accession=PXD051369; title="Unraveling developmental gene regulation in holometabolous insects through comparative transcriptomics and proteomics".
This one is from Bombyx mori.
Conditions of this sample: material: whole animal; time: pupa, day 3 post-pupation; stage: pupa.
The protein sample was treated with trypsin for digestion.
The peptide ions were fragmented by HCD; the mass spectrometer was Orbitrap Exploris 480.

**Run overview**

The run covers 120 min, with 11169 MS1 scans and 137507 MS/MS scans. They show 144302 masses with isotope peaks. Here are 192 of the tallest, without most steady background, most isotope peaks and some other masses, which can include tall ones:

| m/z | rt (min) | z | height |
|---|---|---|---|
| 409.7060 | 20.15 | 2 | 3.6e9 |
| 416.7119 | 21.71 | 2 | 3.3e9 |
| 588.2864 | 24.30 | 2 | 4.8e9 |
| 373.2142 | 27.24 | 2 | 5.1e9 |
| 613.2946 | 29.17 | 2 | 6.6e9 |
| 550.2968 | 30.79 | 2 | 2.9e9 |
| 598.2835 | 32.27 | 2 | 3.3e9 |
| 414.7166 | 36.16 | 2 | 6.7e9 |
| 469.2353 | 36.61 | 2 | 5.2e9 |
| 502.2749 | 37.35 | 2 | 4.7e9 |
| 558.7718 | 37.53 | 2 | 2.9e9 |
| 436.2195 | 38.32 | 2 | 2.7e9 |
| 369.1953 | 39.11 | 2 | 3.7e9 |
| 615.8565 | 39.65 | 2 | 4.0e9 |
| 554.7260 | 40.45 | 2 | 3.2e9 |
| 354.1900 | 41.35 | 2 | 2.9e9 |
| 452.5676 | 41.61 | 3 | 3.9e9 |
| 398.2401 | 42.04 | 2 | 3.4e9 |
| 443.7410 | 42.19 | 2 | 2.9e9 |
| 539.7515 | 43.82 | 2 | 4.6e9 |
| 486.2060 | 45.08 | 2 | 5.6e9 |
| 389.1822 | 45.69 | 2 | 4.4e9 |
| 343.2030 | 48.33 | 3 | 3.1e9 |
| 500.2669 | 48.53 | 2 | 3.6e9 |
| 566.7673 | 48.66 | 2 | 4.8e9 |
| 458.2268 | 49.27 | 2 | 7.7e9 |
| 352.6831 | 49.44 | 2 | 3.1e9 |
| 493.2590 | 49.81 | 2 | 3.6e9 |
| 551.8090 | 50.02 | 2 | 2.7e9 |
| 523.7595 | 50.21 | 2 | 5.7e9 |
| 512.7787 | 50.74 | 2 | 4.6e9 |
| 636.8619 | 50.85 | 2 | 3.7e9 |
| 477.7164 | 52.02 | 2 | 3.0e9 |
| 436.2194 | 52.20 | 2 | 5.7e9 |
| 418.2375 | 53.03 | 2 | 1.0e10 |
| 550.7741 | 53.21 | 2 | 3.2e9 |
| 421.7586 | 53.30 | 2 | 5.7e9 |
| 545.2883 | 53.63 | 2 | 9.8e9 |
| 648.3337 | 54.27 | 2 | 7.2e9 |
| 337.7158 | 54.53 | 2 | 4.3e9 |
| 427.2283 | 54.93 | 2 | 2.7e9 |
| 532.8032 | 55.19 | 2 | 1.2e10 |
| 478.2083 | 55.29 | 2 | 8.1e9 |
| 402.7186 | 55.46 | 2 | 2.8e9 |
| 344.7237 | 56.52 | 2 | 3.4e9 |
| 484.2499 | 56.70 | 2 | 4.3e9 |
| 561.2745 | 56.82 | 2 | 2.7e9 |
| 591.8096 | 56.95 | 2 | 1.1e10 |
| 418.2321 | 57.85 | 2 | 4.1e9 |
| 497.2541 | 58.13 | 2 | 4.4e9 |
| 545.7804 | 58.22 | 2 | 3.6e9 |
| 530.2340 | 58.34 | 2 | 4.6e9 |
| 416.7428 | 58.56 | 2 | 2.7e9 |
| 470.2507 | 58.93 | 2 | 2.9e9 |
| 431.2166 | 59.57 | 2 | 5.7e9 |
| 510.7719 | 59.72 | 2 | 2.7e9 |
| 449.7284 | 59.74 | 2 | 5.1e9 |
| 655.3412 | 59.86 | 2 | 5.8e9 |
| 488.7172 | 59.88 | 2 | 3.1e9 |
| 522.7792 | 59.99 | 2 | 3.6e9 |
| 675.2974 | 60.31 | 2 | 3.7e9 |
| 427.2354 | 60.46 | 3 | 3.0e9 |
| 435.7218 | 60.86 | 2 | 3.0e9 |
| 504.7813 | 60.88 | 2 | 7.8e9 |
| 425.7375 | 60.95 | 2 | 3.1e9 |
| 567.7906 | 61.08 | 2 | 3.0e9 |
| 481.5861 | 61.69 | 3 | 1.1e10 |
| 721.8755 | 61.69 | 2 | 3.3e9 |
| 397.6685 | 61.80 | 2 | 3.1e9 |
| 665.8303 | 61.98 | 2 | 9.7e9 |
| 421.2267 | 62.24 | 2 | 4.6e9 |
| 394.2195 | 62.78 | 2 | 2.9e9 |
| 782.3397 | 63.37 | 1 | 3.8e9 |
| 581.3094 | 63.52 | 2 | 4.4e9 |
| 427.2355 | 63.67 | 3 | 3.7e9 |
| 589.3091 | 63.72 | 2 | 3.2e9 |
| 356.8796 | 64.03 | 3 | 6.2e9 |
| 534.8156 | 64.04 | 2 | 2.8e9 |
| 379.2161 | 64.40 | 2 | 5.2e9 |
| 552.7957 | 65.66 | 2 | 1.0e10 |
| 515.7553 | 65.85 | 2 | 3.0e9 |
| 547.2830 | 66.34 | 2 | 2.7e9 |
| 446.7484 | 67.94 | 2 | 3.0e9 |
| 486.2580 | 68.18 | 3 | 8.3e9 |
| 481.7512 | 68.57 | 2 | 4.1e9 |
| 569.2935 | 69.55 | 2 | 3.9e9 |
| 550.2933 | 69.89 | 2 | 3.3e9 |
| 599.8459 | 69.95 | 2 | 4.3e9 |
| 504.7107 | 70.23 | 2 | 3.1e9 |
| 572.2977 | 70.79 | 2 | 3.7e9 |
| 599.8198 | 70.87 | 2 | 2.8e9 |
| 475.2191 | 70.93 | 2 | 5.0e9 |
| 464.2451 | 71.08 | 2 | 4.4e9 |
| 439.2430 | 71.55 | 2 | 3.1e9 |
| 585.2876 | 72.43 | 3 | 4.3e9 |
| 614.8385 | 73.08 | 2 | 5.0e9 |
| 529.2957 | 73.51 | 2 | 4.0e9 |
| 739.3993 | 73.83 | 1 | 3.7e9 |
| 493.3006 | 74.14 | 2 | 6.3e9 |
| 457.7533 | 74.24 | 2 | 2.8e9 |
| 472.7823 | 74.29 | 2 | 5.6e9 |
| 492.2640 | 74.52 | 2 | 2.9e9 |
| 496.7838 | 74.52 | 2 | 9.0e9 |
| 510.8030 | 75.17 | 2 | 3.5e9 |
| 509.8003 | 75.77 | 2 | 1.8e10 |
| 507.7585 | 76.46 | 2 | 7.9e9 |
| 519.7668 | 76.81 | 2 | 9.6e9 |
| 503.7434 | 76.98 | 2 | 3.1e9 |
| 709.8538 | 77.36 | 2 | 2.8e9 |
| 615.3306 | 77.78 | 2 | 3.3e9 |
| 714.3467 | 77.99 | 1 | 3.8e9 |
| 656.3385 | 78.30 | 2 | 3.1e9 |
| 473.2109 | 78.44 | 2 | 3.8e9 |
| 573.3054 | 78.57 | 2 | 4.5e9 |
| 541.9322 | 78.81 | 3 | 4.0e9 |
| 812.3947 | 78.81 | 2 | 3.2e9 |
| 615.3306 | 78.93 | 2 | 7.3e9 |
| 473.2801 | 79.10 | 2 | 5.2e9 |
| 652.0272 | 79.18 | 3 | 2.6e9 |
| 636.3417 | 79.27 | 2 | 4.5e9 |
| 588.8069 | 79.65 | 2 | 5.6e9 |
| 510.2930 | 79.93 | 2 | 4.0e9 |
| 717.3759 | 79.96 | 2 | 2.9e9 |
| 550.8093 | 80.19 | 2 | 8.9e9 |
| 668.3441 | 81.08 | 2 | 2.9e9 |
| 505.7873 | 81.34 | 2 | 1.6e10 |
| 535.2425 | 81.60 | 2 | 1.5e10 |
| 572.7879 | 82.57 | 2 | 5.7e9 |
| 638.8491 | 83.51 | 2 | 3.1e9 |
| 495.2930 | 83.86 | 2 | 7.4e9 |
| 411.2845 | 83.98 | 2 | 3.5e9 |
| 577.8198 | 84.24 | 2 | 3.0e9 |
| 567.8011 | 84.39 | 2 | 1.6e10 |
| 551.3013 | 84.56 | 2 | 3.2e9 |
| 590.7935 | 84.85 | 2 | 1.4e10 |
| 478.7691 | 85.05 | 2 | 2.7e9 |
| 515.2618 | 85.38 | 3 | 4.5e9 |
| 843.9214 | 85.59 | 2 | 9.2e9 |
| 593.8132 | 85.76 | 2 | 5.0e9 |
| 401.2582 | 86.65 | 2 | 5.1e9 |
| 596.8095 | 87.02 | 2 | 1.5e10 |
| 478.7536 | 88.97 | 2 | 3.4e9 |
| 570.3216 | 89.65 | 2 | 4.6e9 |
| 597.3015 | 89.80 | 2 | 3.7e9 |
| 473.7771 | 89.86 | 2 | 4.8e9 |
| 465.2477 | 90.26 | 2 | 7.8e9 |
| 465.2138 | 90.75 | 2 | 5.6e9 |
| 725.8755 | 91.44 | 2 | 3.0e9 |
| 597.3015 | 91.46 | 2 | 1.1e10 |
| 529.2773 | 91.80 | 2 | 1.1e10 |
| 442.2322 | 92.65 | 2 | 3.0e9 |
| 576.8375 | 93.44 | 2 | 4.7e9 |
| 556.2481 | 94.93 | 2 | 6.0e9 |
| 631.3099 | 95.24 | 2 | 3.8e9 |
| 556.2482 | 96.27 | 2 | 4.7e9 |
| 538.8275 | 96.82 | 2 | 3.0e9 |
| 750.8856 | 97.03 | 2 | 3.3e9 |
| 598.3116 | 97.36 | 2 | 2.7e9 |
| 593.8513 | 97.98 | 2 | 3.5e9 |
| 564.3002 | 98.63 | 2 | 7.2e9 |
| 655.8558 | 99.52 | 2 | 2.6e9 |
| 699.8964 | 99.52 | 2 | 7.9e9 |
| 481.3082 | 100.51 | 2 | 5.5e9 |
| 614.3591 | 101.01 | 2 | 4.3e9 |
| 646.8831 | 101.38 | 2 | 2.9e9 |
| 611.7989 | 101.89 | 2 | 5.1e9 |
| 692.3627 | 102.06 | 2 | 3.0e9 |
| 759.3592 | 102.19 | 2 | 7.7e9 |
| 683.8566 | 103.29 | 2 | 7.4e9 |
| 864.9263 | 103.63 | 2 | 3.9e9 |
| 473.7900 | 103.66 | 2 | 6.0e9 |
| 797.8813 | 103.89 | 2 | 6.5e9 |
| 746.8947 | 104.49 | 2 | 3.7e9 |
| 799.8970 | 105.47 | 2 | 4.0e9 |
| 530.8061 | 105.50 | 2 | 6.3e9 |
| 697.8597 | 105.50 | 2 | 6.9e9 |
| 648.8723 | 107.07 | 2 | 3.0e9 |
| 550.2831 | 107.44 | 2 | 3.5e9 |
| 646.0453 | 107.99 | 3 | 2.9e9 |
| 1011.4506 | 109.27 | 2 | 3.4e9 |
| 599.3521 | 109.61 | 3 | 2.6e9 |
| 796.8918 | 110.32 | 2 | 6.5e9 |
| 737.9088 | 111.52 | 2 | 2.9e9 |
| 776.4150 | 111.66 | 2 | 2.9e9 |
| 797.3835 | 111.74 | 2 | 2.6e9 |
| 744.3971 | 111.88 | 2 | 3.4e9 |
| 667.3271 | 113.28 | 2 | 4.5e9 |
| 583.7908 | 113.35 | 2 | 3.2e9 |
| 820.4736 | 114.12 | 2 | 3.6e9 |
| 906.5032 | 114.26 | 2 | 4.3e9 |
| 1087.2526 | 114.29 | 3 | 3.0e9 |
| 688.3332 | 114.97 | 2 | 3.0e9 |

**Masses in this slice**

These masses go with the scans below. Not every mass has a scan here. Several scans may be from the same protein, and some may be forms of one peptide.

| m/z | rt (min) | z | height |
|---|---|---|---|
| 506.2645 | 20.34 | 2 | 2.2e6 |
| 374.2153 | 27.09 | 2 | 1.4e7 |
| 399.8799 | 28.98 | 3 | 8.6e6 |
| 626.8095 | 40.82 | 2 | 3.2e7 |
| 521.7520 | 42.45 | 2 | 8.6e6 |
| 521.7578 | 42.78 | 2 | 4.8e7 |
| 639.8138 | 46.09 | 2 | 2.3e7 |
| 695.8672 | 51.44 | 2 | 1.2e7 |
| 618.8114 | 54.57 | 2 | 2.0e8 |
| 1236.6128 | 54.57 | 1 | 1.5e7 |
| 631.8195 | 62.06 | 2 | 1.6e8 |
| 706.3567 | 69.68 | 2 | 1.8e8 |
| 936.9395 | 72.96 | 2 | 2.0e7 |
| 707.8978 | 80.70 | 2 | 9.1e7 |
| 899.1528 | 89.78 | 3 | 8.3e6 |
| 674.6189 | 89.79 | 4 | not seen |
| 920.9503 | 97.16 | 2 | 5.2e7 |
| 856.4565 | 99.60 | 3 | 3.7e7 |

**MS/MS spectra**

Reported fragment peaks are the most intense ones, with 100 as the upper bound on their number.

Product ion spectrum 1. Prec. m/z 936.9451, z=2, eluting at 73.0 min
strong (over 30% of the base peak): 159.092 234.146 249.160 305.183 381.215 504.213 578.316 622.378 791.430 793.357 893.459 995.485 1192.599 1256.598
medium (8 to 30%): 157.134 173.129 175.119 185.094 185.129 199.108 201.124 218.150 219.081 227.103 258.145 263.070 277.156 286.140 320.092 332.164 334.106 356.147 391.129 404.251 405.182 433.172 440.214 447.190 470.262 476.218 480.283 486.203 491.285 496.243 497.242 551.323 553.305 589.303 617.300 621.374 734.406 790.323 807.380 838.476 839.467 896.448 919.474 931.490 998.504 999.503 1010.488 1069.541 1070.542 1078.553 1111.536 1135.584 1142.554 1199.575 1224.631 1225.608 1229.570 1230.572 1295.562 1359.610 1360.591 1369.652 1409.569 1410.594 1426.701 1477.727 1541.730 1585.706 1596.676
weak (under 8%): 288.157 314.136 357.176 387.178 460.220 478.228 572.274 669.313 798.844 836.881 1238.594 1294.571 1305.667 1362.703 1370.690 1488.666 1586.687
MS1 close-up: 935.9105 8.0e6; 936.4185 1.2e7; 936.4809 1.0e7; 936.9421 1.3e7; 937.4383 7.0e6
Peak labels:
| m/z | ion |
|---|---|
| 234.146 | y2 |
| 305.183 | y3 |
| 404.251 | y4 |
| 491.285 | y5 |
| 578.316 | y6 |
| 734.406 | y8 |
| 791.430 | y9 |
| 995.485 | y11 |
| 1142.554 | y12 |
| 1199.575 | y13 |
| 1256.598 | y14 |
| 1426.701 | y16 |
| 1541.730 | y17 |
| 185.129 | b2 |
| 332.164 | b3 |
| 447.190 | b4 |
| 504.213 | b5 |
| 617.300 | b6 |
| 288.157 | y3-NH3 |
| 931.490 | y11-CH4SO |
| 1078.553 | y12-CH4SO |
| 1135.584 | y13-CH4SO |
| 1192.599 | y14-CH4SO |
| 1238.594 | y14-H2O |
| 1362.703 | y16-CH4SO |
| 1477.727 | y17-CH4SO |
| 440.214 | b5-CH4SO |
| 486.203 | b5-H2O |
| 157.134 | a2 |
| 476.218 | a5 |
| 589.303 | a6 |
| 258.145 | int SVA |
| 286.140 | int DGI |
| 320.092 | int M(+15.99)DG |
| 334.106 | int AM(+15.99)D |
| 391.129 | int AM(+15.99)DG |
ID: IAM(+15.99)DGIGGFGM(+15.99)GGVSSVASK - 99%
Protein: Uncharacterized protein (A0A8R2M4P8)

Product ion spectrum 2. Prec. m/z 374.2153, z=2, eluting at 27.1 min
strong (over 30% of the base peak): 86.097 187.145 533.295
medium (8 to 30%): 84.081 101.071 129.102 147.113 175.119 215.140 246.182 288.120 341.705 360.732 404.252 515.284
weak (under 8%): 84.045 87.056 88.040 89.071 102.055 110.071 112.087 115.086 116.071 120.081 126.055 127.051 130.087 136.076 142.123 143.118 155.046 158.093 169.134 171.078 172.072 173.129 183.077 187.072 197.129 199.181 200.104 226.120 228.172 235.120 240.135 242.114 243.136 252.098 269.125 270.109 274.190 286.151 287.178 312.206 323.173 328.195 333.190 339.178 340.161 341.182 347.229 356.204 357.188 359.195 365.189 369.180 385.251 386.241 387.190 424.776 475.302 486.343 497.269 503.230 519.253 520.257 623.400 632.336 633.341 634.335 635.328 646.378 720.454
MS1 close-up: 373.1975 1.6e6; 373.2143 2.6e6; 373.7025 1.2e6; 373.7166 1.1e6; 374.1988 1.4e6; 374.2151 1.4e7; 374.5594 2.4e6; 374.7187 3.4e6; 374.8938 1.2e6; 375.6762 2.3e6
Peak labels:
| m/z | ion |
|---|---|
| 147.113 | y1 |
| 246.182 | y2 |
| 347.229 | y3 |
| 404.252 | y4 |
| 533.295 | y5 |
| 646.378 | y6 |
| 215.140 | b2 |
| 129.102 | y1-H2O |
| 130.087 | y1-NH3 |
| 228.172 | y2-H2O |
| 386.241 | y4-H2O |
| 515.284 | y5-H2O |
| 197.129 | b2-H2O |
| 187.145 | a2 |
| 187.072 | int EG |
| 243.136 | int IE |
| 270.109 | int EGT-H2O |
| 288.120 | int EGT |
| 387.190 | int EGTV |
| 84.045 | imm. E-H2O |
| 84.081 | imm. K-NH3 |
| 86.097 | imm. L/I |
| 102.055 | imm. E |
ID: TIEGTVK - 99%
Protein: Uncharacterized protein (A0A8R2M4P8)

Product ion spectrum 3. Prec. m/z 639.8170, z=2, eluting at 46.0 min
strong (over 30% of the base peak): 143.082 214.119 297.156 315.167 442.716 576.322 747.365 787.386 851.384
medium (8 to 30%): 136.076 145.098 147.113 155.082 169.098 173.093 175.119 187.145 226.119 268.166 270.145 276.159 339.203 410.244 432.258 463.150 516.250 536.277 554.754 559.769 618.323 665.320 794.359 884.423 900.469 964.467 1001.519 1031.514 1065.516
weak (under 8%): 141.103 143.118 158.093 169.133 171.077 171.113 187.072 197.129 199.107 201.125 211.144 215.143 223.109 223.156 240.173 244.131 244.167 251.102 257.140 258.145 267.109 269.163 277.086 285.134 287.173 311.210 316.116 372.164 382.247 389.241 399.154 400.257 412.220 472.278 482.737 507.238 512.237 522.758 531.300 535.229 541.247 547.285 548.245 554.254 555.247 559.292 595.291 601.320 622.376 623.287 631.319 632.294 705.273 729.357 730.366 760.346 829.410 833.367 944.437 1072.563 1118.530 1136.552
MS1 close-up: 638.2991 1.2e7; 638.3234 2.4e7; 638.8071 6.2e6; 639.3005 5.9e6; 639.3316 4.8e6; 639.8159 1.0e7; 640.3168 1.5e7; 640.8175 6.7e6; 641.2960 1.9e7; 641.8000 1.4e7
Peak labels:
| m/z | ion |
|---|---|
| 147.113 | y1 |
| 276.159 | y2 |
| 389.241 | y3 |
| 536.277 | y4 |
| 665.320 | y5 |
| 794.359 | y6 |
| 851.384 | y7 |
| 964.467 | y8 |
| 482.737 | y8++ |
| 1065.516 | y9 |
| 1136.552 | y10 |
| 143.082 | b2 |
| 214.119 | b3 |
| 315.167 | b4 |
| 258.145 | y2-H2O |
| 472.278 | y4-CH4SO |
| 601.320 | y5-CH4SO |
| 730.366 | y6-CH4SO |
| 787.386 | y7-CH4SO |
| 833.367 | y7-H2O |
| 900.469 | y8-CH4SO |
| 1001.519 | y9-CH4SO |
| 559.769 | y10-H2O++ |
| 595.291 | y11-H2O++ |
| 297.156 | b4-H2O |
| 410.244 | b5-H2O |
| 287.173 | a4 |
| 226.119 | int AAT-H2O |
| 244.131 | int AAT |
| 316.116 | int GEE |
| 463.150 | int GEEM(+15.99) |
ID: AAATIGEEM(+15.99)IEK - 99%
Protein: Uncharacterized protein (A0A8R2M4P8)

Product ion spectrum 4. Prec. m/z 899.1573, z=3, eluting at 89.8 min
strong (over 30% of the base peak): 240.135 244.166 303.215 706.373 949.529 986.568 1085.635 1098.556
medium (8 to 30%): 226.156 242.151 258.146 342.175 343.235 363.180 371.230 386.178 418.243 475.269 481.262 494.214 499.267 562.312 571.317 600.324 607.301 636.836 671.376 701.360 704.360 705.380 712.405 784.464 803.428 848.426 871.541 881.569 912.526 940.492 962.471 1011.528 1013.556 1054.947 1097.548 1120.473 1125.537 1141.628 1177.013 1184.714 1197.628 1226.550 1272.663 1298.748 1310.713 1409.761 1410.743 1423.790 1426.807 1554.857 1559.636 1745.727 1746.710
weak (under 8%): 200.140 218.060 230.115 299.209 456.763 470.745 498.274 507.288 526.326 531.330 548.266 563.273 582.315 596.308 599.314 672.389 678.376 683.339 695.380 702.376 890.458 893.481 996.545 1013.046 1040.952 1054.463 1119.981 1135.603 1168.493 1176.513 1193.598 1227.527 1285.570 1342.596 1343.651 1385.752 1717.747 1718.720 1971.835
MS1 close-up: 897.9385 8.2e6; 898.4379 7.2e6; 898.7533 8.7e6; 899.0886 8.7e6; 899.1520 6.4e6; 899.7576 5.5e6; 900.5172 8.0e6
Peak labels:
| m/z | ion |
|---|---|
| 548.266 | y5 |
| 704.360 | y7 |
| 803.428 | y8 |
| 940.492 | y9 |
| 470.745 | y9++ |
| 1011.528 | y10 |
| 1098.556 | y11 |
| 1197.628 | y12 |
| 599.314 | y12++ |
| 1310.713 | y13 |
| 1423.790 | y14 |
| 712.405 | y14++ |
| 1554.857 | y15 |
| 1013.046 | y19++ |
| 200.140 | b2 |
| 299.209 | b3 |
| 671.376 | b7 |
| 784.464 | b8 |
| 912.526 | b9 |
| 456.763 | b9++ |
| 1013.556 | b10 |
| 507.288 | b10++ |
| 1141.628 | b11 |
| 571.317 | b11++ |
| 1272.663 | b12 |
| 636.836 | b12++ |
| 1385.752 | b13 |
| 996.545 | b19++ |
| 258.146 | y2-H2O |
| 562.312 | b11-H2O++ |
| 893.481 | precursor-NH3+++ |
| 371.230 | int LVSA |
ID: KAVETAAIQTQMLLVSAHVGVNASEK - 99%
Protein: Uncharacterized protein (A0A8R2M4P8)

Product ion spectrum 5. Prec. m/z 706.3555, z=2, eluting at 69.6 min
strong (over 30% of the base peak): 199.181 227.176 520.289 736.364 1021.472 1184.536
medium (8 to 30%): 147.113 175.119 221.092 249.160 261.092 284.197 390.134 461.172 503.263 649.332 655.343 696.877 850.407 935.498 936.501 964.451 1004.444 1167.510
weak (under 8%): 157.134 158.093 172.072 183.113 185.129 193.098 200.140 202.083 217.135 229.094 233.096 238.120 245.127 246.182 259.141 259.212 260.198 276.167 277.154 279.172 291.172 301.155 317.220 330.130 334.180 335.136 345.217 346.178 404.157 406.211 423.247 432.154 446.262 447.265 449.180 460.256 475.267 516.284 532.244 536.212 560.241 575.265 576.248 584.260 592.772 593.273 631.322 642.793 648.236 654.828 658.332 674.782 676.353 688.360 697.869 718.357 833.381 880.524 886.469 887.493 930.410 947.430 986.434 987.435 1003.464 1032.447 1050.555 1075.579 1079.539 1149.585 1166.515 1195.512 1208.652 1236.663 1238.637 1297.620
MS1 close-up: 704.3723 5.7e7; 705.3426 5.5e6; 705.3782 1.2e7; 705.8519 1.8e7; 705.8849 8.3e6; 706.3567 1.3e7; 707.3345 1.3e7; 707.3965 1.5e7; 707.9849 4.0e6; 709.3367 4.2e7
Peak labels:
| m/z | ion |
|---|---|
| 175.119 | y1 |
| 276.167 | y2 |
| 520.289 | y4 |
| 649.332 | y5 |
| 736.364 | y6 |
| 850.407 | y7 |
| 964.451 | y8 |
| 1021.472 | y9 |
| 1184.536 | y10 |
| 592.772 | y10++ |
| 1297.620 | y11 |
| 227.176 | b2 |
| 447.265 | b4 |
| 158.093 | y1-NH3 |
| 259.141 | y2-NH3 |
| 406.211 | y3-NH3 |
| 503.263 | y4-NH3 |
| 631.322 | y5-H2O |
| 718.357 | y6-H2O |
| 833.381 | y7-NH3 |
| 947.430 | y8-NH3 |
| 1003.464 | y9-H2O |
| 1004.444 | y9-NH3 |
| 1166.515 | y10-H2O |
| 1167.510 | y10-NH3 |
| 584.260 | y10-NH3++ |
| 199.181 | a2 |
| 172.072 | int GN |
| 193.098 | int YG-CO |
| 202.083 | int NS |
| 217.135 | int PF-CO |
| 221.092 | int YG |
| 229.094 | int NN |
| 245.127 | int PF |
| 249.160 | int LY-CO |
| 277.154 | int LY |
| 334.180 | int LYG |
| 335.136 | int YGN |
| 346.178 | int PFT |
| 449.180 | int YGNN |
| 593.273 | y10++ iso1 |
ID: LLYGNNSEPFTR with an M+1 precursor - 99%
Protein: Uncharacterized protein (A0A8R2M4P8)

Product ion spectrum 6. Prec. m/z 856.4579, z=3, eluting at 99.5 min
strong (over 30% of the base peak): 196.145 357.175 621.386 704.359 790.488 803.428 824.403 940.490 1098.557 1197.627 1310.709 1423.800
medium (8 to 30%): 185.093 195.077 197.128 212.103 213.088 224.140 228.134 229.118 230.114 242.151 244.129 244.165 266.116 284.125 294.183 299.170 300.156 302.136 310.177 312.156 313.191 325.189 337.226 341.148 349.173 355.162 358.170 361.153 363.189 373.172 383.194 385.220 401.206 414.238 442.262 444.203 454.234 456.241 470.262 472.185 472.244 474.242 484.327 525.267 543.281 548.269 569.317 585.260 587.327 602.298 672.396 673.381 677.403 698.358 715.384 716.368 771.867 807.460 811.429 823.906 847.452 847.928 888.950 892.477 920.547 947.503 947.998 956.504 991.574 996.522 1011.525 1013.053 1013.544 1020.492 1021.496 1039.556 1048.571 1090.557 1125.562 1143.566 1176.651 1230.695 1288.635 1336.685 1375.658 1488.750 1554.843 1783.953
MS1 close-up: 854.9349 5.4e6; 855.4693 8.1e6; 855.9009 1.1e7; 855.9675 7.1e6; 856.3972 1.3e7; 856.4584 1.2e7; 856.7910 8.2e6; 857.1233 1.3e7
Compared with scan 4, the neutral mass is about 128.10 Da lighter. The peaks in common include that scan's y9, y10, y11, y12, y13, y14, y15 and y19++. Moved by the same mass: that scan's b7 to 543.281 (b6 here), b11 to 1013.544 (b10 here).
Peak labels:
| m/z | ion |
|---|---|
| 363.189 | y3 |
| 548.269 | y5 |
| 704.359 | y7 |
| 803.428 | y8 |
| 940.490 | y9 |
| 1011.525 | y10 |
| 1098.557 | y11 |
| 1197.627 | y12 |
| 1310.709 | y13 |
| 1423.800 | y14 |
| 1554.843 | y15 |
| 1783.953 | y17 |
| 892.477 | y17++ |
| 956.504 | y18++ |
| 1013.053 | y19++ |
| 1048.571 | y20++ |
| 300.156 | b3 |
| 401.206 | b4 |
| 472.244 | b5 |
| 543.281 | b6 |
| 1013.544 | b10 |
| 947.503 | y18-H2O++ |
| 947.998 | y18-NH3++ |
| 1039.556 | y20-H2O++ |
| 383.194 | b4-H2O |
| 454.234 | b5-H2O |
| 525.267 | b6-H2O |
| 996.522 | b10-NH3 |
| 244.129 | int TAA |
| 284.125 | int ETA-H2O |
| 302.136 | int ETA |
| 313.191 | int AIQ |
| 361.153 | int TQM |
| 373.172 | int ETAA |
| 414.238 | int AIQT |
| 474.242 | int TQML |
ID: AVETAAIQTQMLLVSAHVGVNASEK - 99%
Protein: Uncharacterized protein (A0A8R2M4P8)

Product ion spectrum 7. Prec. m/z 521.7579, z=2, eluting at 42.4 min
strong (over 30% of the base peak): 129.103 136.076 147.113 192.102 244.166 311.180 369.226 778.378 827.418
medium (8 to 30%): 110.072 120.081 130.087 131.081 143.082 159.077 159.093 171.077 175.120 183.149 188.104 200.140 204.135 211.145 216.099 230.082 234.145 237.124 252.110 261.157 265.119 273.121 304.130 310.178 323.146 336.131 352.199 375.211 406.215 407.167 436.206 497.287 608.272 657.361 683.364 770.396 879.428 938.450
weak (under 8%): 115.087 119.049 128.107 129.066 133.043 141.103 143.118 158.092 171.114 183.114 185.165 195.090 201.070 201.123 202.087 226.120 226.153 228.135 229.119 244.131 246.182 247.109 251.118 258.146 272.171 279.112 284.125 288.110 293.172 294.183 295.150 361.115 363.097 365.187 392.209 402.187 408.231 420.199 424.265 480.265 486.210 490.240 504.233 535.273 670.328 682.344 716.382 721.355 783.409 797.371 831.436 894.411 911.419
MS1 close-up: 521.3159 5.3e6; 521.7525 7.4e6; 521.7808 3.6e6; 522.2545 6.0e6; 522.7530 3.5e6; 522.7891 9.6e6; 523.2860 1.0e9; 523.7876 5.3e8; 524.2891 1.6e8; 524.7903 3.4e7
Peak labels:
| m/z | ion |
|---|---|
| 175.120 | y1 |
| 272.171 | y2 |
| 369.226 | y3 |
| 497.287 | y4 |
| 683.364 | y5 |
| 770.396 | y6 |
| 827.418 | y7 |
| 216.099 | b2 |
| 273.121 | b3 |
| 158.092 | y1-NH3 |
| 352.199 | y3-NH3 |
| 188.104 | a2 |
| 159.093 | imm. W |
ID: NTGSWQPPR - 99%
Protein: Uncharacterized protein (A0A8R2M4P8)

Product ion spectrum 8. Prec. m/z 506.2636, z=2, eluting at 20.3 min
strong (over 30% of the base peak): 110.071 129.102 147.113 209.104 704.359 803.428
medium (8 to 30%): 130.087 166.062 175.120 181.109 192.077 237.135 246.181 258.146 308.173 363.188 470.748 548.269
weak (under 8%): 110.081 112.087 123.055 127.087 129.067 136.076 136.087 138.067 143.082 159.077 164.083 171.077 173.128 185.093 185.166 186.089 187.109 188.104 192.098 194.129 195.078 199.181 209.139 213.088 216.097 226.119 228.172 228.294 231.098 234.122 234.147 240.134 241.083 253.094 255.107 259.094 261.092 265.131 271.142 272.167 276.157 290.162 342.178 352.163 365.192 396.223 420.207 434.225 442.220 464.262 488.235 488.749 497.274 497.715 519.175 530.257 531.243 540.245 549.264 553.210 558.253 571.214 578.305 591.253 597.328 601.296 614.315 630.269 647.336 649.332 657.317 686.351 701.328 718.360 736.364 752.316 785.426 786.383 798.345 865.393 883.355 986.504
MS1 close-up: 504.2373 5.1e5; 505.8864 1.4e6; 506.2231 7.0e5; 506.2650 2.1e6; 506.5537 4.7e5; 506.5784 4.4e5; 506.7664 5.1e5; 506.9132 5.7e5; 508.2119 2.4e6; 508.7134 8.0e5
Compared with scan 6, this peptide measures about 1555.84 Da lighter. The peaks in common include scan 6's y3, y5, y7 and y8.
Peak labels:
| m/z | ion |
|---|---|
| 147.113 | y1 |
| 276.157 | y2 |
| 363.188 | y3 |
| 434.225 | y4 |
| 548.269 | y5 |
| 647.336 | y6 |
| 704.359 | y7 |
| 803.428 | y8 |
| 470.748 | y9++ |
| 209.104 | b2 |
| 308.173 | b3 |
| 365.192 | b4 |
| 464.262 | b5 |
| 578.305 | b6 |
| 129.102 | y1-H2O |
| 130.087 | y1-NH3 |
| 258.146 | y2-H2O |
| 530.257 | y5-H2O |
| 531.243 | y5-NH3 |
| 686.351 | y7-H2O |
| 290.162 | b3-H2O |
| 718.360 | b8-H2O |
| 181.109 | a2 |
| 159.077 | int AS |
| 186.089 | int NA |
| 209.139 | int HV-CO |
| 237.135 | int HV |
| 271.142 | int GVN |
| 342.178 | int GVNA |
| 110.071 | imm. H |
ID: AHVGVNASEK - 99%
Protein: Uncharacterized protein (A0A8R2M4P8)

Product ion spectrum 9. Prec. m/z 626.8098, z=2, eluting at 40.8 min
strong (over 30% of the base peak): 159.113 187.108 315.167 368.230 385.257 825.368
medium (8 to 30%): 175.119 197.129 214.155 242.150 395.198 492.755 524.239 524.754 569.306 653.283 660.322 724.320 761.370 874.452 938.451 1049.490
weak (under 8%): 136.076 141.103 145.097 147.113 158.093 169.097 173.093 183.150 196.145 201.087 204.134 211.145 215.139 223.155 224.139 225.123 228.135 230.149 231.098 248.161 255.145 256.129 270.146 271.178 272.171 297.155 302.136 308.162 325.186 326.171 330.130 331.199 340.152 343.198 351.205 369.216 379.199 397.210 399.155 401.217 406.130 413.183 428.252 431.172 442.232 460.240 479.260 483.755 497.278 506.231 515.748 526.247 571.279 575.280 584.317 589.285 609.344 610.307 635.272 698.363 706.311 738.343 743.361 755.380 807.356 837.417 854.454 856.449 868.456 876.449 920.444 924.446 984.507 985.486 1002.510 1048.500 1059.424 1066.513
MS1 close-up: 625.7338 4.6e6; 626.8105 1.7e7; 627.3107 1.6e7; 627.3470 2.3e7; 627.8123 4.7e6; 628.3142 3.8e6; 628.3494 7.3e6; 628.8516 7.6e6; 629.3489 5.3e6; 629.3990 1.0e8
Peak labels:
| m/z | ion |
|---|---|
| 147.113 | y1 |
| 248.161 | y2 |
| 395.198 | y3 |
| 524.239 | y4 |
| 653.283 | y5 |
| 724.320 | y6 |
| 825.368 | y7 |
| 938.451 | y8 |
| 1066.513 | y9 |
| 187.108 | b2 |
| 315.167 | b3 |
| 428.252 | b4 |
| 230.149 | y2-H2O |
| 331.199 | y3-CH4SO |
| 460.240 | y4-CH4SO |
| 506.231 | y4-H2O |
| 589.285 | y5-CH4SO |
| 635.272 | y5-H2O |
| 660.322 | y6-CH4SO |
| 706.311 | y6-H2O |
| 761.370 | y7-CH4SO |
| 807.356 | y7-H2O |
| 874.452 | y8-CH4SO |
| 920.444 | y8-H2O |
| 1002.510 | y9-CH4SO |
| 1048.500 | y9-H2O |
| 1049.490 | y9-NH3 |
| 524.754 | y9-H2O++ |
| 169.097 | b2-H2O |
| 297.155 | b3-H2O |
| 159.113 | a2 |
| 145.097 | int TA-CO |
| 173.093 | int TA |
| 197.129 | int LT-H2O |
| 201.087 | int AE |
| 214.155 | int QL-CO |
| 215.139 | int LT |
| 228.135 | int VQ |
| 242.150 | int QL |
| 302.136 | int TAE |
| 325.186 | int QLT-H2O |
| 330.130 | int AEE |
| 343.198 | int QLT |
| 406.130 | int EEM(+15.99) |
ID: SVQLTAEEM(+15.99)TK - 99%
Protein: Uncharacterized protein (A0A8R2M4P8)

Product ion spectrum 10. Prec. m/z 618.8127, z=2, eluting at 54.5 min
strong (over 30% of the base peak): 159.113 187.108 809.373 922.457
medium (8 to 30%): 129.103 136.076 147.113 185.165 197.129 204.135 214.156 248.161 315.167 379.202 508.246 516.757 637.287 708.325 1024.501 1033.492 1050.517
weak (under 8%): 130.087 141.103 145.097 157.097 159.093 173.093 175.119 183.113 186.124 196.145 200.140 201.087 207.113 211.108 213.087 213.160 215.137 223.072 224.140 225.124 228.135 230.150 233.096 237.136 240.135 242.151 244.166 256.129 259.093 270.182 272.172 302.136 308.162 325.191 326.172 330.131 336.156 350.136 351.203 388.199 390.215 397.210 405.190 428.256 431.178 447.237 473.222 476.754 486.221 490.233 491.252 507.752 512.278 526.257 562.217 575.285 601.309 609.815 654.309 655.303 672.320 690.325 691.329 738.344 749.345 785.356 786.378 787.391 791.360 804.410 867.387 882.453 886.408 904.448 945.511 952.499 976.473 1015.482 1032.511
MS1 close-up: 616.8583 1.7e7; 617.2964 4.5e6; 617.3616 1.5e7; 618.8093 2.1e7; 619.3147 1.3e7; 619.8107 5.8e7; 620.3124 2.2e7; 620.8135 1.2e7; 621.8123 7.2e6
Compared with scan 9, the neutral mass is about 15.99 Da lighter. Shared peaks include that scan's b2, b3, b4, y1 and y2. Moved by the same mass: that scan's y3 to 379.202, y4 to 508.246, y5 to 637.287, y6 to 708.325, y7 to 809.373.
Peak labels:
| m/z | ion |
|---|---|
| 147.113 | y1 |
| 248.161 | y2 |
| 379.202 | y3 |
| 508.246 | y4 |
| 637.287 | y5 |
| 708.325 | y6 |
| 809.373 | y7 |
| 405.190 | y7++ |
| 922.457 | y8 |
| 1050.517 | y9 |
| 187.108 | b2 |
| 315.167 | b3 |
| 428.256 | b4 |
| 129.103 | y1-H2O |
| 130.087 | y1-NH3 |
| 230.150 | y2-H2O |
| 490.233 | y4-H2O |
| 791.360 | y7-H2O |
| 904.448 | y8-H2O |
| 1032.511 | y9-H2O |
| 1033.492 | y9-NH3 |
| 516.757 | y9-H2O++ |
| 512.278 | b5-NH3 |
| 159.113 | a2 |
| 145.097 | int TA-CO |
| 173.093 | int TA |
| 197.129 | int LT-H2O |
| 200.140 | int VQ-CO |
| 201.087 | int AE |
| 214.156 | int QL-CO |
| 215.137 | int LT |
| 228.135 | int VQ |
| 233.096 | int MT |
| 242.151 | int QL |
| 259.093 | int EE |
| 302.136 | int TAE |
| 330.131 | int AEE |
| 431.178 | int TAEE |
ID: SVQLTAEEMTK - 99%
Protein: Uncharacterized protein (A0A8R2M4P8)

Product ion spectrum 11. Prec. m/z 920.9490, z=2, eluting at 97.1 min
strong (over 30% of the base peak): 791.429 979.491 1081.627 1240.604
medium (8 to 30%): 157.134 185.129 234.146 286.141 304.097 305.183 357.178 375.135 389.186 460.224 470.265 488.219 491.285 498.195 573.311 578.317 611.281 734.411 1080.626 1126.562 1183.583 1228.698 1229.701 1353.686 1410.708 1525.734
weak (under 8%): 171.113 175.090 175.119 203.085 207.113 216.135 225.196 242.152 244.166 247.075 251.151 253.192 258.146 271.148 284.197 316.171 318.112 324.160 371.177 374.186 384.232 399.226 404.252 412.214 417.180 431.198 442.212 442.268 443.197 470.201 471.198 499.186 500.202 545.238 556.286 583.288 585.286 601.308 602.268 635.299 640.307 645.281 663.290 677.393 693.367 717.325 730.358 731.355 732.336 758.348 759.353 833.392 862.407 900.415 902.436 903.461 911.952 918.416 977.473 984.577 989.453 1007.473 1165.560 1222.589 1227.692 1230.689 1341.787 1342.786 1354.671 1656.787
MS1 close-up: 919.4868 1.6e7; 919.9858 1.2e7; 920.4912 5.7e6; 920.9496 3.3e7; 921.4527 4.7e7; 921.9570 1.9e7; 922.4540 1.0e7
Against scan 1, the neutral mass is about 31.99 Da lighter. Recurring here: that scan's b2, y2, y3, y4, y5, y6, y8 and y9.
Peak labels:
| m/z | ion |
|---|---|
| 234.146 | y2 |
| 305.183 | y3 |
| 404.252 | y4 |
| 491.285 | y5 |
| 578.317 | y6 |
| 734.411 | y8 |
| 791.429 | y9 |
| 979.491 | y11 |
| 1126.562 | y12 |
| 1183.583 | y13 |
| 1240.604 | y14 |
| 1353.686 | y15 |
| 1410.708 | y16 |
| 1525.734 | y17 |
| 1656.787 | y18 |
| 185.129 | b2 |
| 316.171 | b3 |
| 431.198 | b4 |
| 488.219 | b5 |
| 601.308 | b6 |
| 216.135 | y2-H2O |
| 1222.589 | y14-H2O |
| 583.288 | b6-H2O |
| 157.134 | a2 |
| 460.224 | a5 |
| 573.311 | a6 |
| 911.952 | precursor-H2O++ |
| 171.113 | int GI |
| 175.090 | int AM-CO |
| 203.085 | int AM |
| 247.075 | int MD |
| 258.146 | int SVA |
| 286.141 | int DGI |
| 304.097 | int MDG |
| 318.112 | int AMD |
| 375.135 | int AMDG |
| 417.180 | int MDGI |
ID: IAMDGIGGFGMGGVSSVASK - 99%
Protein: Uncharacterized protein (A0A8R2M4P8)

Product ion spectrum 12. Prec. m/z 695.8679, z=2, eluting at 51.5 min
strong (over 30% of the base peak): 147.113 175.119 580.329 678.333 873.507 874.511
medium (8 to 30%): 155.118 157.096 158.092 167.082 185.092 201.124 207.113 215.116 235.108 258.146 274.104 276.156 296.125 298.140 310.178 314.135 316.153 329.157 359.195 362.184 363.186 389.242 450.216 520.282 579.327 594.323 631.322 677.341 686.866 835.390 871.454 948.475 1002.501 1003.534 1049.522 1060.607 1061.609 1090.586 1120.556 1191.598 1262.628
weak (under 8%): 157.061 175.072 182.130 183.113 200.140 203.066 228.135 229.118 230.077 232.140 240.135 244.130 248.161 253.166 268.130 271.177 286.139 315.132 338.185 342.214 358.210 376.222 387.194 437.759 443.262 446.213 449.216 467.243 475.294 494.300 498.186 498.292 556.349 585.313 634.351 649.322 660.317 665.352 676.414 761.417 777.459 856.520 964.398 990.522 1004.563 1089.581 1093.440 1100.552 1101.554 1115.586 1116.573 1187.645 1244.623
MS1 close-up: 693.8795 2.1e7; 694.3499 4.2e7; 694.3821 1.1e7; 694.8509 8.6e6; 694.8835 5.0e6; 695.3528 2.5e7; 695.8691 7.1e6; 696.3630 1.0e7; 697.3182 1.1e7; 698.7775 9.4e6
Compared with scan 3, this peptide measures about 112.10 Da heavier. The peaks in common include scan 3's y1, y2 and y3.
Peak labels:
| m/z | ion |
|---|---|
| 147.113 | y1 |
| 276.156 | y2 |
| 389.242 | y3 |
| 520.282 | y4 |
| 649.322 | y5 |
| 835.390 | y7 |
| 948.475 | y8 |
| 1049.522 | y9 |
| 1120.556 | y10 |
| 1191.598 | y11 |
| 1262.628 | y12 |
| 200.140 | b2 |
| 271.177 | b3 |
| 342.214 | b4 |
| 443.262 | b5 |
| 556.349 | b6 |
| 871.454 | b9 |
| 1002.501 | b10 |
| 1115.586 | b11 |
| 1244.623 | b12 |
| 258.146 | y2-H2O |
| 182.130 | b2-H2O |
| 183.113 | b2-NH3 |
| 253.166 | b3-H2O |
| 686.866 | precursor-H2O++ |
| 244.130 | int AAT |
ID: KAAATIGEEMIEK - 99%
Protein: Uncharacterized protein (A0A8R2M4P8)

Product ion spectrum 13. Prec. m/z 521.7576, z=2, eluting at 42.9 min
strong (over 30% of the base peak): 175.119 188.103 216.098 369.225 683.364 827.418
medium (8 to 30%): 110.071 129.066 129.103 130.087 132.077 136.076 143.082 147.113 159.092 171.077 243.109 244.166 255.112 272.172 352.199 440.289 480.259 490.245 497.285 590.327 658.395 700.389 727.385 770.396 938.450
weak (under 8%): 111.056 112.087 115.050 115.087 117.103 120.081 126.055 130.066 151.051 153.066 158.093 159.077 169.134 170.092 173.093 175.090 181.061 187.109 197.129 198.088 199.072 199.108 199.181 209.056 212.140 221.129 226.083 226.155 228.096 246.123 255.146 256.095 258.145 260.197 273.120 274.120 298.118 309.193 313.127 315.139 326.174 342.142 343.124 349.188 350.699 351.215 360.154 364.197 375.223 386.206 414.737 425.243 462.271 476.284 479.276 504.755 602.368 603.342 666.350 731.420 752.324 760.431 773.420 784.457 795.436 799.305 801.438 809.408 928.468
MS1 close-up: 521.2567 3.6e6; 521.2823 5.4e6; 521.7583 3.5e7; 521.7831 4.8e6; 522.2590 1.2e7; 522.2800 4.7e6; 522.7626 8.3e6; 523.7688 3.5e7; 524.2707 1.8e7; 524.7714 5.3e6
The same precursor as scan 7 and at about the same time. Recurring here: that scan's b3, y1, y2, y3, y4, y5, y6 and y7.
Peak labels:
| m/z | ion |
|---|---|
| 175.119 | y1 |
| 272.172 | y2 |
| 369.225 | y3 |
| 497.285 | y4 |
| 683.364 | y5 |
| 770.396 | y6 |
| 827.418 | y7 |
| 928.468 | y8 |
| 216.098 | b2 |
| 273.120 | b3 |
| 360.154 | b4 |
| 158.093 | y1-NH3 |
| 255.146 | y2-NH3 |
| 351.215 | y3-H2O |
| 352.199 | y3-NH3 |
| 479.276 | y4-H2O |
| 480.259 | y4-NH3 |
| 809.408 | y7-H2O |
| 198.088 | b2-H2O |
| 199.072 | b2-NH3 |
| 255.112 | b3-H2O |
| 256.095 | b3-NH3 |
| 342.142 | b4-H2O |
| 343.124 | b4-NH3 |
| 188.103 | a2 |
| 159.077 | int TG |
| 246.123 | int SW-CO |
| 274.120 | int SW |
| 112.087 | imm. R-NH3 |
| 159.092 | imm. W |
ID: NTGSWQPPR - 99%
Protein: Uncharacterized protein (A0A8R2M4P8)

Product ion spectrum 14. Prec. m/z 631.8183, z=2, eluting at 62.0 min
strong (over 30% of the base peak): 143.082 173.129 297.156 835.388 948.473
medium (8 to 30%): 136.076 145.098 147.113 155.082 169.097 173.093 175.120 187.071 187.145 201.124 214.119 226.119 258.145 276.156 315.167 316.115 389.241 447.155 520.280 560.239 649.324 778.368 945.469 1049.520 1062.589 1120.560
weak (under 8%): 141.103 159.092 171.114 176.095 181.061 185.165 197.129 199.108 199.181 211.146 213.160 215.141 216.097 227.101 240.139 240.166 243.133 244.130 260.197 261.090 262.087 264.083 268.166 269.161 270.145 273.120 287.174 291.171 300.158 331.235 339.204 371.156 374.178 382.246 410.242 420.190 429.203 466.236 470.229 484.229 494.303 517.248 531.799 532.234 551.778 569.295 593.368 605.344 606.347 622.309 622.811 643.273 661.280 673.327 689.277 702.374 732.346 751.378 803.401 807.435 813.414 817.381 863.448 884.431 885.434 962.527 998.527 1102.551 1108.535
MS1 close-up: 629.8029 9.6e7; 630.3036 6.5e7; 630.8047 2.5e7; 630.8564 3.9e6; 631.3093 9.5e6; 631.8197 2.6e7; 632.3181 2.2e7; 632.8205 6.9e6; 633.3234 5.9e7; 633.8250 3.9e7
Against scan 3, this peptide measures about 16.00 Da lighter. The peaks in common include that scan's b2, b3, b4, y1, y2 and y3. Moved by the same mass: that scan's y4 to 520.280, y5 to 649.324, y6 to 778.368, y7 to 835.388, y8 to 948.473.
Peak labels:
| m/z | ion |
|---|---|
| 147.113 | y1 |
| 276.156 | y2 |
| 389.241 | y3 |
| 520.280 | y4 |
| 649.324 | y5 |
| 778.368 | y6 |
| 835.388 | y7 |
| 948.473 | y8 |
| 1049.520 | y9 |
| 1120.560 | y10 |
| 143.082 | b2 |
| 214.119 | b3 |
| 315.167 | b4 |
| 258.145 | y2-H2O |
| 817.381 | y7-H2O |
| 1102.551 | y10-H2O |
| 551.778 | y10-H2O++ |
| 297.156 | b4-H2O |
| 410.242 | b5-H2O |
| 287.174 | a4 |
| 622.811 | precursor-H2O++ |
| 145.098 | int AT-CO |
| 155.082 | int AT-H2O |
| 171.114 | int IG |
| 173.093 | int AT |
| 187.071 | int GE |
| 187.145 | int TI-CO |
| 197.129 | int TI-H2O |
| 215.141 | int TI |
| 226.119 | int AAT-H2O |
| 243.133 | int IE |
| 244.130 | int AAT |
| 261.090 | int EM |
| 300.158 | int IGE |
| 316.115 | int GEE |
| 374.178 | int EMI |
| 447.155 | int GEEM |
ID: AAATIGEEMIEK - 99%
Protein: Uncharacterized protein (A0A8R2M4P8)

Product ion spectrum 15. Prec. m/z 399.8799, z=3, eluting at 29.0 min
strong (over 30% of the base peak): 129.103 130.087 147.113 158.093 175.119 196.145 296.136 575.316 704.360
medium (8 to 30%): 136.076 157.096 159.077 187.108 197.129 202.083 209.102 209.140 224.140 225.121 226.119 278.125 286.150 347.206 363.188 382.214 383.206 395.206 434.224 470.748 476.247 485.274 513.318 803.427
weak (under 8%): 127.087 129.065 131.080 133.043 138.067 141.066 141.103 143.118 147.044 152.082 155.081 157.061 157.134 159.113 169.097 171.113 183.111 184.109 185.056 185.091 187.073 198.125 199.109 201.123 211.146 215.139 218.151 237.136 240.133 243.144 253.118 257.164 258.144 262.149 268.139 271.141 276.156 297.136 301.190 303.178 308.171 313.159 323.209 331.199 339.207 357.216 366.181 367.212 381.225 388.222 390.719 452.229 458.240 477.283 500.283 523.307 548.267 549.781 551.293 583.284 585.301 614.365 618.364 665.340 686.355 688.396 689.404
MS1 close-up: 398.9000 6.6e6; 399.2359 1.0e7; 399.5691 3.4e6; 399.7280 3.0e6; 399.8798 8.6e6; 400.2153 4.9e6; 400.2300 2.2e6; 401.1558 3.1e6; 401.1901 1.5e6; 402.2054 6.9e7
Relative to scan 8, this peptide measures about 186.11 Da heavier. Recurring here: scan 8's y1, y2, y3, y4, y5, y7, y8 and y9++. Shifted by that mass: that scan's b2 to 395.206 (b4 here), b4 to 551.293 (b6 here).
Peak labels:
| m/z | ion |
|---|---|
| 147.113 | y1 |
| 276.156 | y2 |
| 363.188 | y3 |
| 434.224 | y4 |
| 548.267 | y5 |
| 704.360 | y7 |
| 803.427 | y8 |
| 470.748 | y9++ |
| 549.781 | y11++ |
| 187.108 | b2 |
| 258.144 | b3 |
| 395.206 | b4 |
| 551.293 | b6 |
| 129.103 | y1-H2O |
| 130.087 | y1-NH3 |
| 209.102 | y4-NH3++ |
| 686.355 | y7-H2O |
| 169.097 | b2-H2O |
| 240.133 | b3-H2O |
| 159.113 | a2 |
| 367.212 | a4 |
| 271.141 | int GVN |
| 278.125 | int SAH-H2O |
| 296.136 | int SAH |
| 308.171 | int AHV |
ID: VSAHVGVNASEK - 99%
Protein: Uncharacterized protein (A0A8R2M4P8)

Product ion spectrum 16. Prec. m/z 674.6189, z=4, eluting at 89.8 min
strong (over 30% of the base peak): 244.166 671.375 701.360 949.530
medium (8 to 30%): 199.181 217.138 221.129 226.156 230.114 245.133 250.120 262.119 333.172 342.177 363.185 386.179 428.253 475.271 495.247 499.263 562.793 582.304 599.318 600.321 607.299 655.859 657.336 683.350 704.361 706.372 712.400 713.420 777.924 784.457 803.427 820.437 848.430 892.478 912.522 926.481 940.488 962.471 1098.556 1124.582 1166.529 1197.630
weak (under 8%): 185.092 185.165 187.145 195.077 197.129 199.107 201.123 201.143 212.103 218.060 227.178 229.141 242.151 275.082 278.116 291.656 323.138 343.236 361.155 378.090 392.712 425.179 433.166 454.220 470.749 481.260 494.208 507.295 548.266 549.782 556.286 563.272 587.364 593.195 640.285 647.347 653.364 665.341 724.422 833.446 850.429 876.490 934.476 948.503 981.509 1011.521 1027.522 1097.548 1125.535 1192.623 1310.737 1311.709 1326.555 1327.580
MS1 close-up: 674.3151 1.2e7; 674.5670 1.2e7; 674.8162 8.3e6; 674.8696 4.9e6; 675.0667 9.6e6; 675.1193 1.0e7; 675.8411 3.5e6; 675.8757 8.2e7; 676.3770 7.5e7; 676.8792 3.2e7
Same neutral mass as scan 4, in a different charge state and at about the same time. Recurring here: that scan's y8, y9, y9++, y10, y11, y12, y12++ and y14++.
Peak labels:
| m/z | ion |
|---|---|
| 363.185 | y3 |
| 548.266 | y5 |
| 647.347 | y6 |
| 704.361 | y7 |
| 803.427 | y8 |
| 940.488 | y9 |
| 470.749 | y9++ |
| 1011.521 | y10 |
| 1098.556 | y11 |
| 549.782 | y11++ |
| 1197.630 | y12 |
| 599.318 | y12++ |
| 655.859 | y13++ |
| 712.400 | y14++ |
| 475.271 | y14+++ |
| 777.924 | y15++ |
| 892.478 | y17++ |
| 428.253 | b4 |
| 671.375 | b7 |
| 784.457 | b8 |
| 912.522 | b9 |
| 833.446 | y16-NH3++ |
| 653.364 | b7-H2O |
| 342.177 | int GVNA |
| 361.155 | int TQM |
ID: KAVETAAIQTQMLLVSAHVGVNASEK - 99%
Protein: Uncharacterized protein (A0A8R2M4P8)
Further peaks fit a co-eluting peptide: RNDLTTFNYC(+57.02)GC(+57.02)GWPQHMLVPK (4+), giving y2 244.166, y3 343.236, b3 386.179, b4 499.263, y5 587.364, b6 701.360, y6 724.422, b7 848.430, y8 949.530, b8 962.471, b9 1125.535

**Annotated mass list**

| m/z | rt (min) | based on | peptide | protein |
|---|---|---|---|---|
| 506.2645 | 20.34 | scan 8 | AHVGVNASEK | Uncharacterized protein (A0A8R2M4P8) |
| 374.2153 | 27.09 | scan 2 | TIEGTVK | Uncharacterized protein (A0A8R2M4P8) |
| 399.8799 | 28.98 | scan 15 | VSAHVGVNASEK | Uncharacterized protein (A0A8R2M4P8) |
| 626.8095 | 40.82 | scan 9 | SVQLTAEEM(+15.99)TK | Uncharacterized protein (A0A8R2M4P8) |
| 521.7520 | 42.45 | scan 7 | NTGSWQPPR | Uncharacterized protein (A0A8R2M4P8) |
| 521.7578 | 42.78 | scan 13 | NTGSWQPPR | Uncharacterized protein (A0A8R2M4P8) |
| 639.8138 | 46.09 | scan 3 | AAATIGEEM(+15.99)IEK | Uncharacterized protein (A0A8R2M4P8) |
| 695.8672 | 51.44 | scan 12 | KAAATIGEEMIEK | Uncharacterized protein (A0A8R2M4P8) |
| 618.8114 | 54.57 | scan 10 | SVQLTAEEMTK | Uncharacterized protein (A0A8R2M4P8) |
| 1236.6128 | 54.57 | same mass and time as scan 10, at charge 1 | SVQLTAEEMTK | Uncharacterized protein (A0A8R2M4P8) |
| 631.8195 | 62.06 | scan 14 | AAATIGEEMIEK | Uncharacterized protein (A0A8R2M4P8) |
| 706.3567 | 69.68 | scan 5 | LLYGNNSEPFTR with an M+1 precursor | Uncharacterized protein (A0A8R2M4P8) |
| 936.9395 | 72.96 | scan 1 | IAM(+15.99)DGIGGFGM(+15.99)GGVSSVASK | Uncharacterized protein (A0A8R2M4P8) |
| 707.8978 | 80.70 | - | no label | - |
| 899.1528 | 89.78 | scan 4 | KAVETAAIQTQMLLVSAHVGVNASEK | Uncharacterized protein (A0A8R2M4P8) |
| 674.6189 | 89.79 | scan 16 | KAVETAAIQTQMLLVSAHVGVNASEK | Uncharacterized protein (A0A8R2M4P8) |
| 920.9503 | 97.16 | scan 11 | IAMDGIGGFGMGGVSSVASK | Uncharacterized protein (A0A8R2M4P8) |
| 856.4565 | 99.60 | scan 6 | AVETAAIQTQMLLVSAHVGVNASEK | Uncharacterized protein (A0A8R2M4P8) |

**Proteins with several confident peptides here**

- Scans 1, 2, 3, 4, 5, 6, 7, 8, 9, 10, 11, 12, 13, 14, 15 and 16: 11 peptides of Uncharacterized protein (A0A8R2M4P8). These scans cover residues 112-131, 140-170, 183-208, 239-247 and 280-291 of its 533 residues.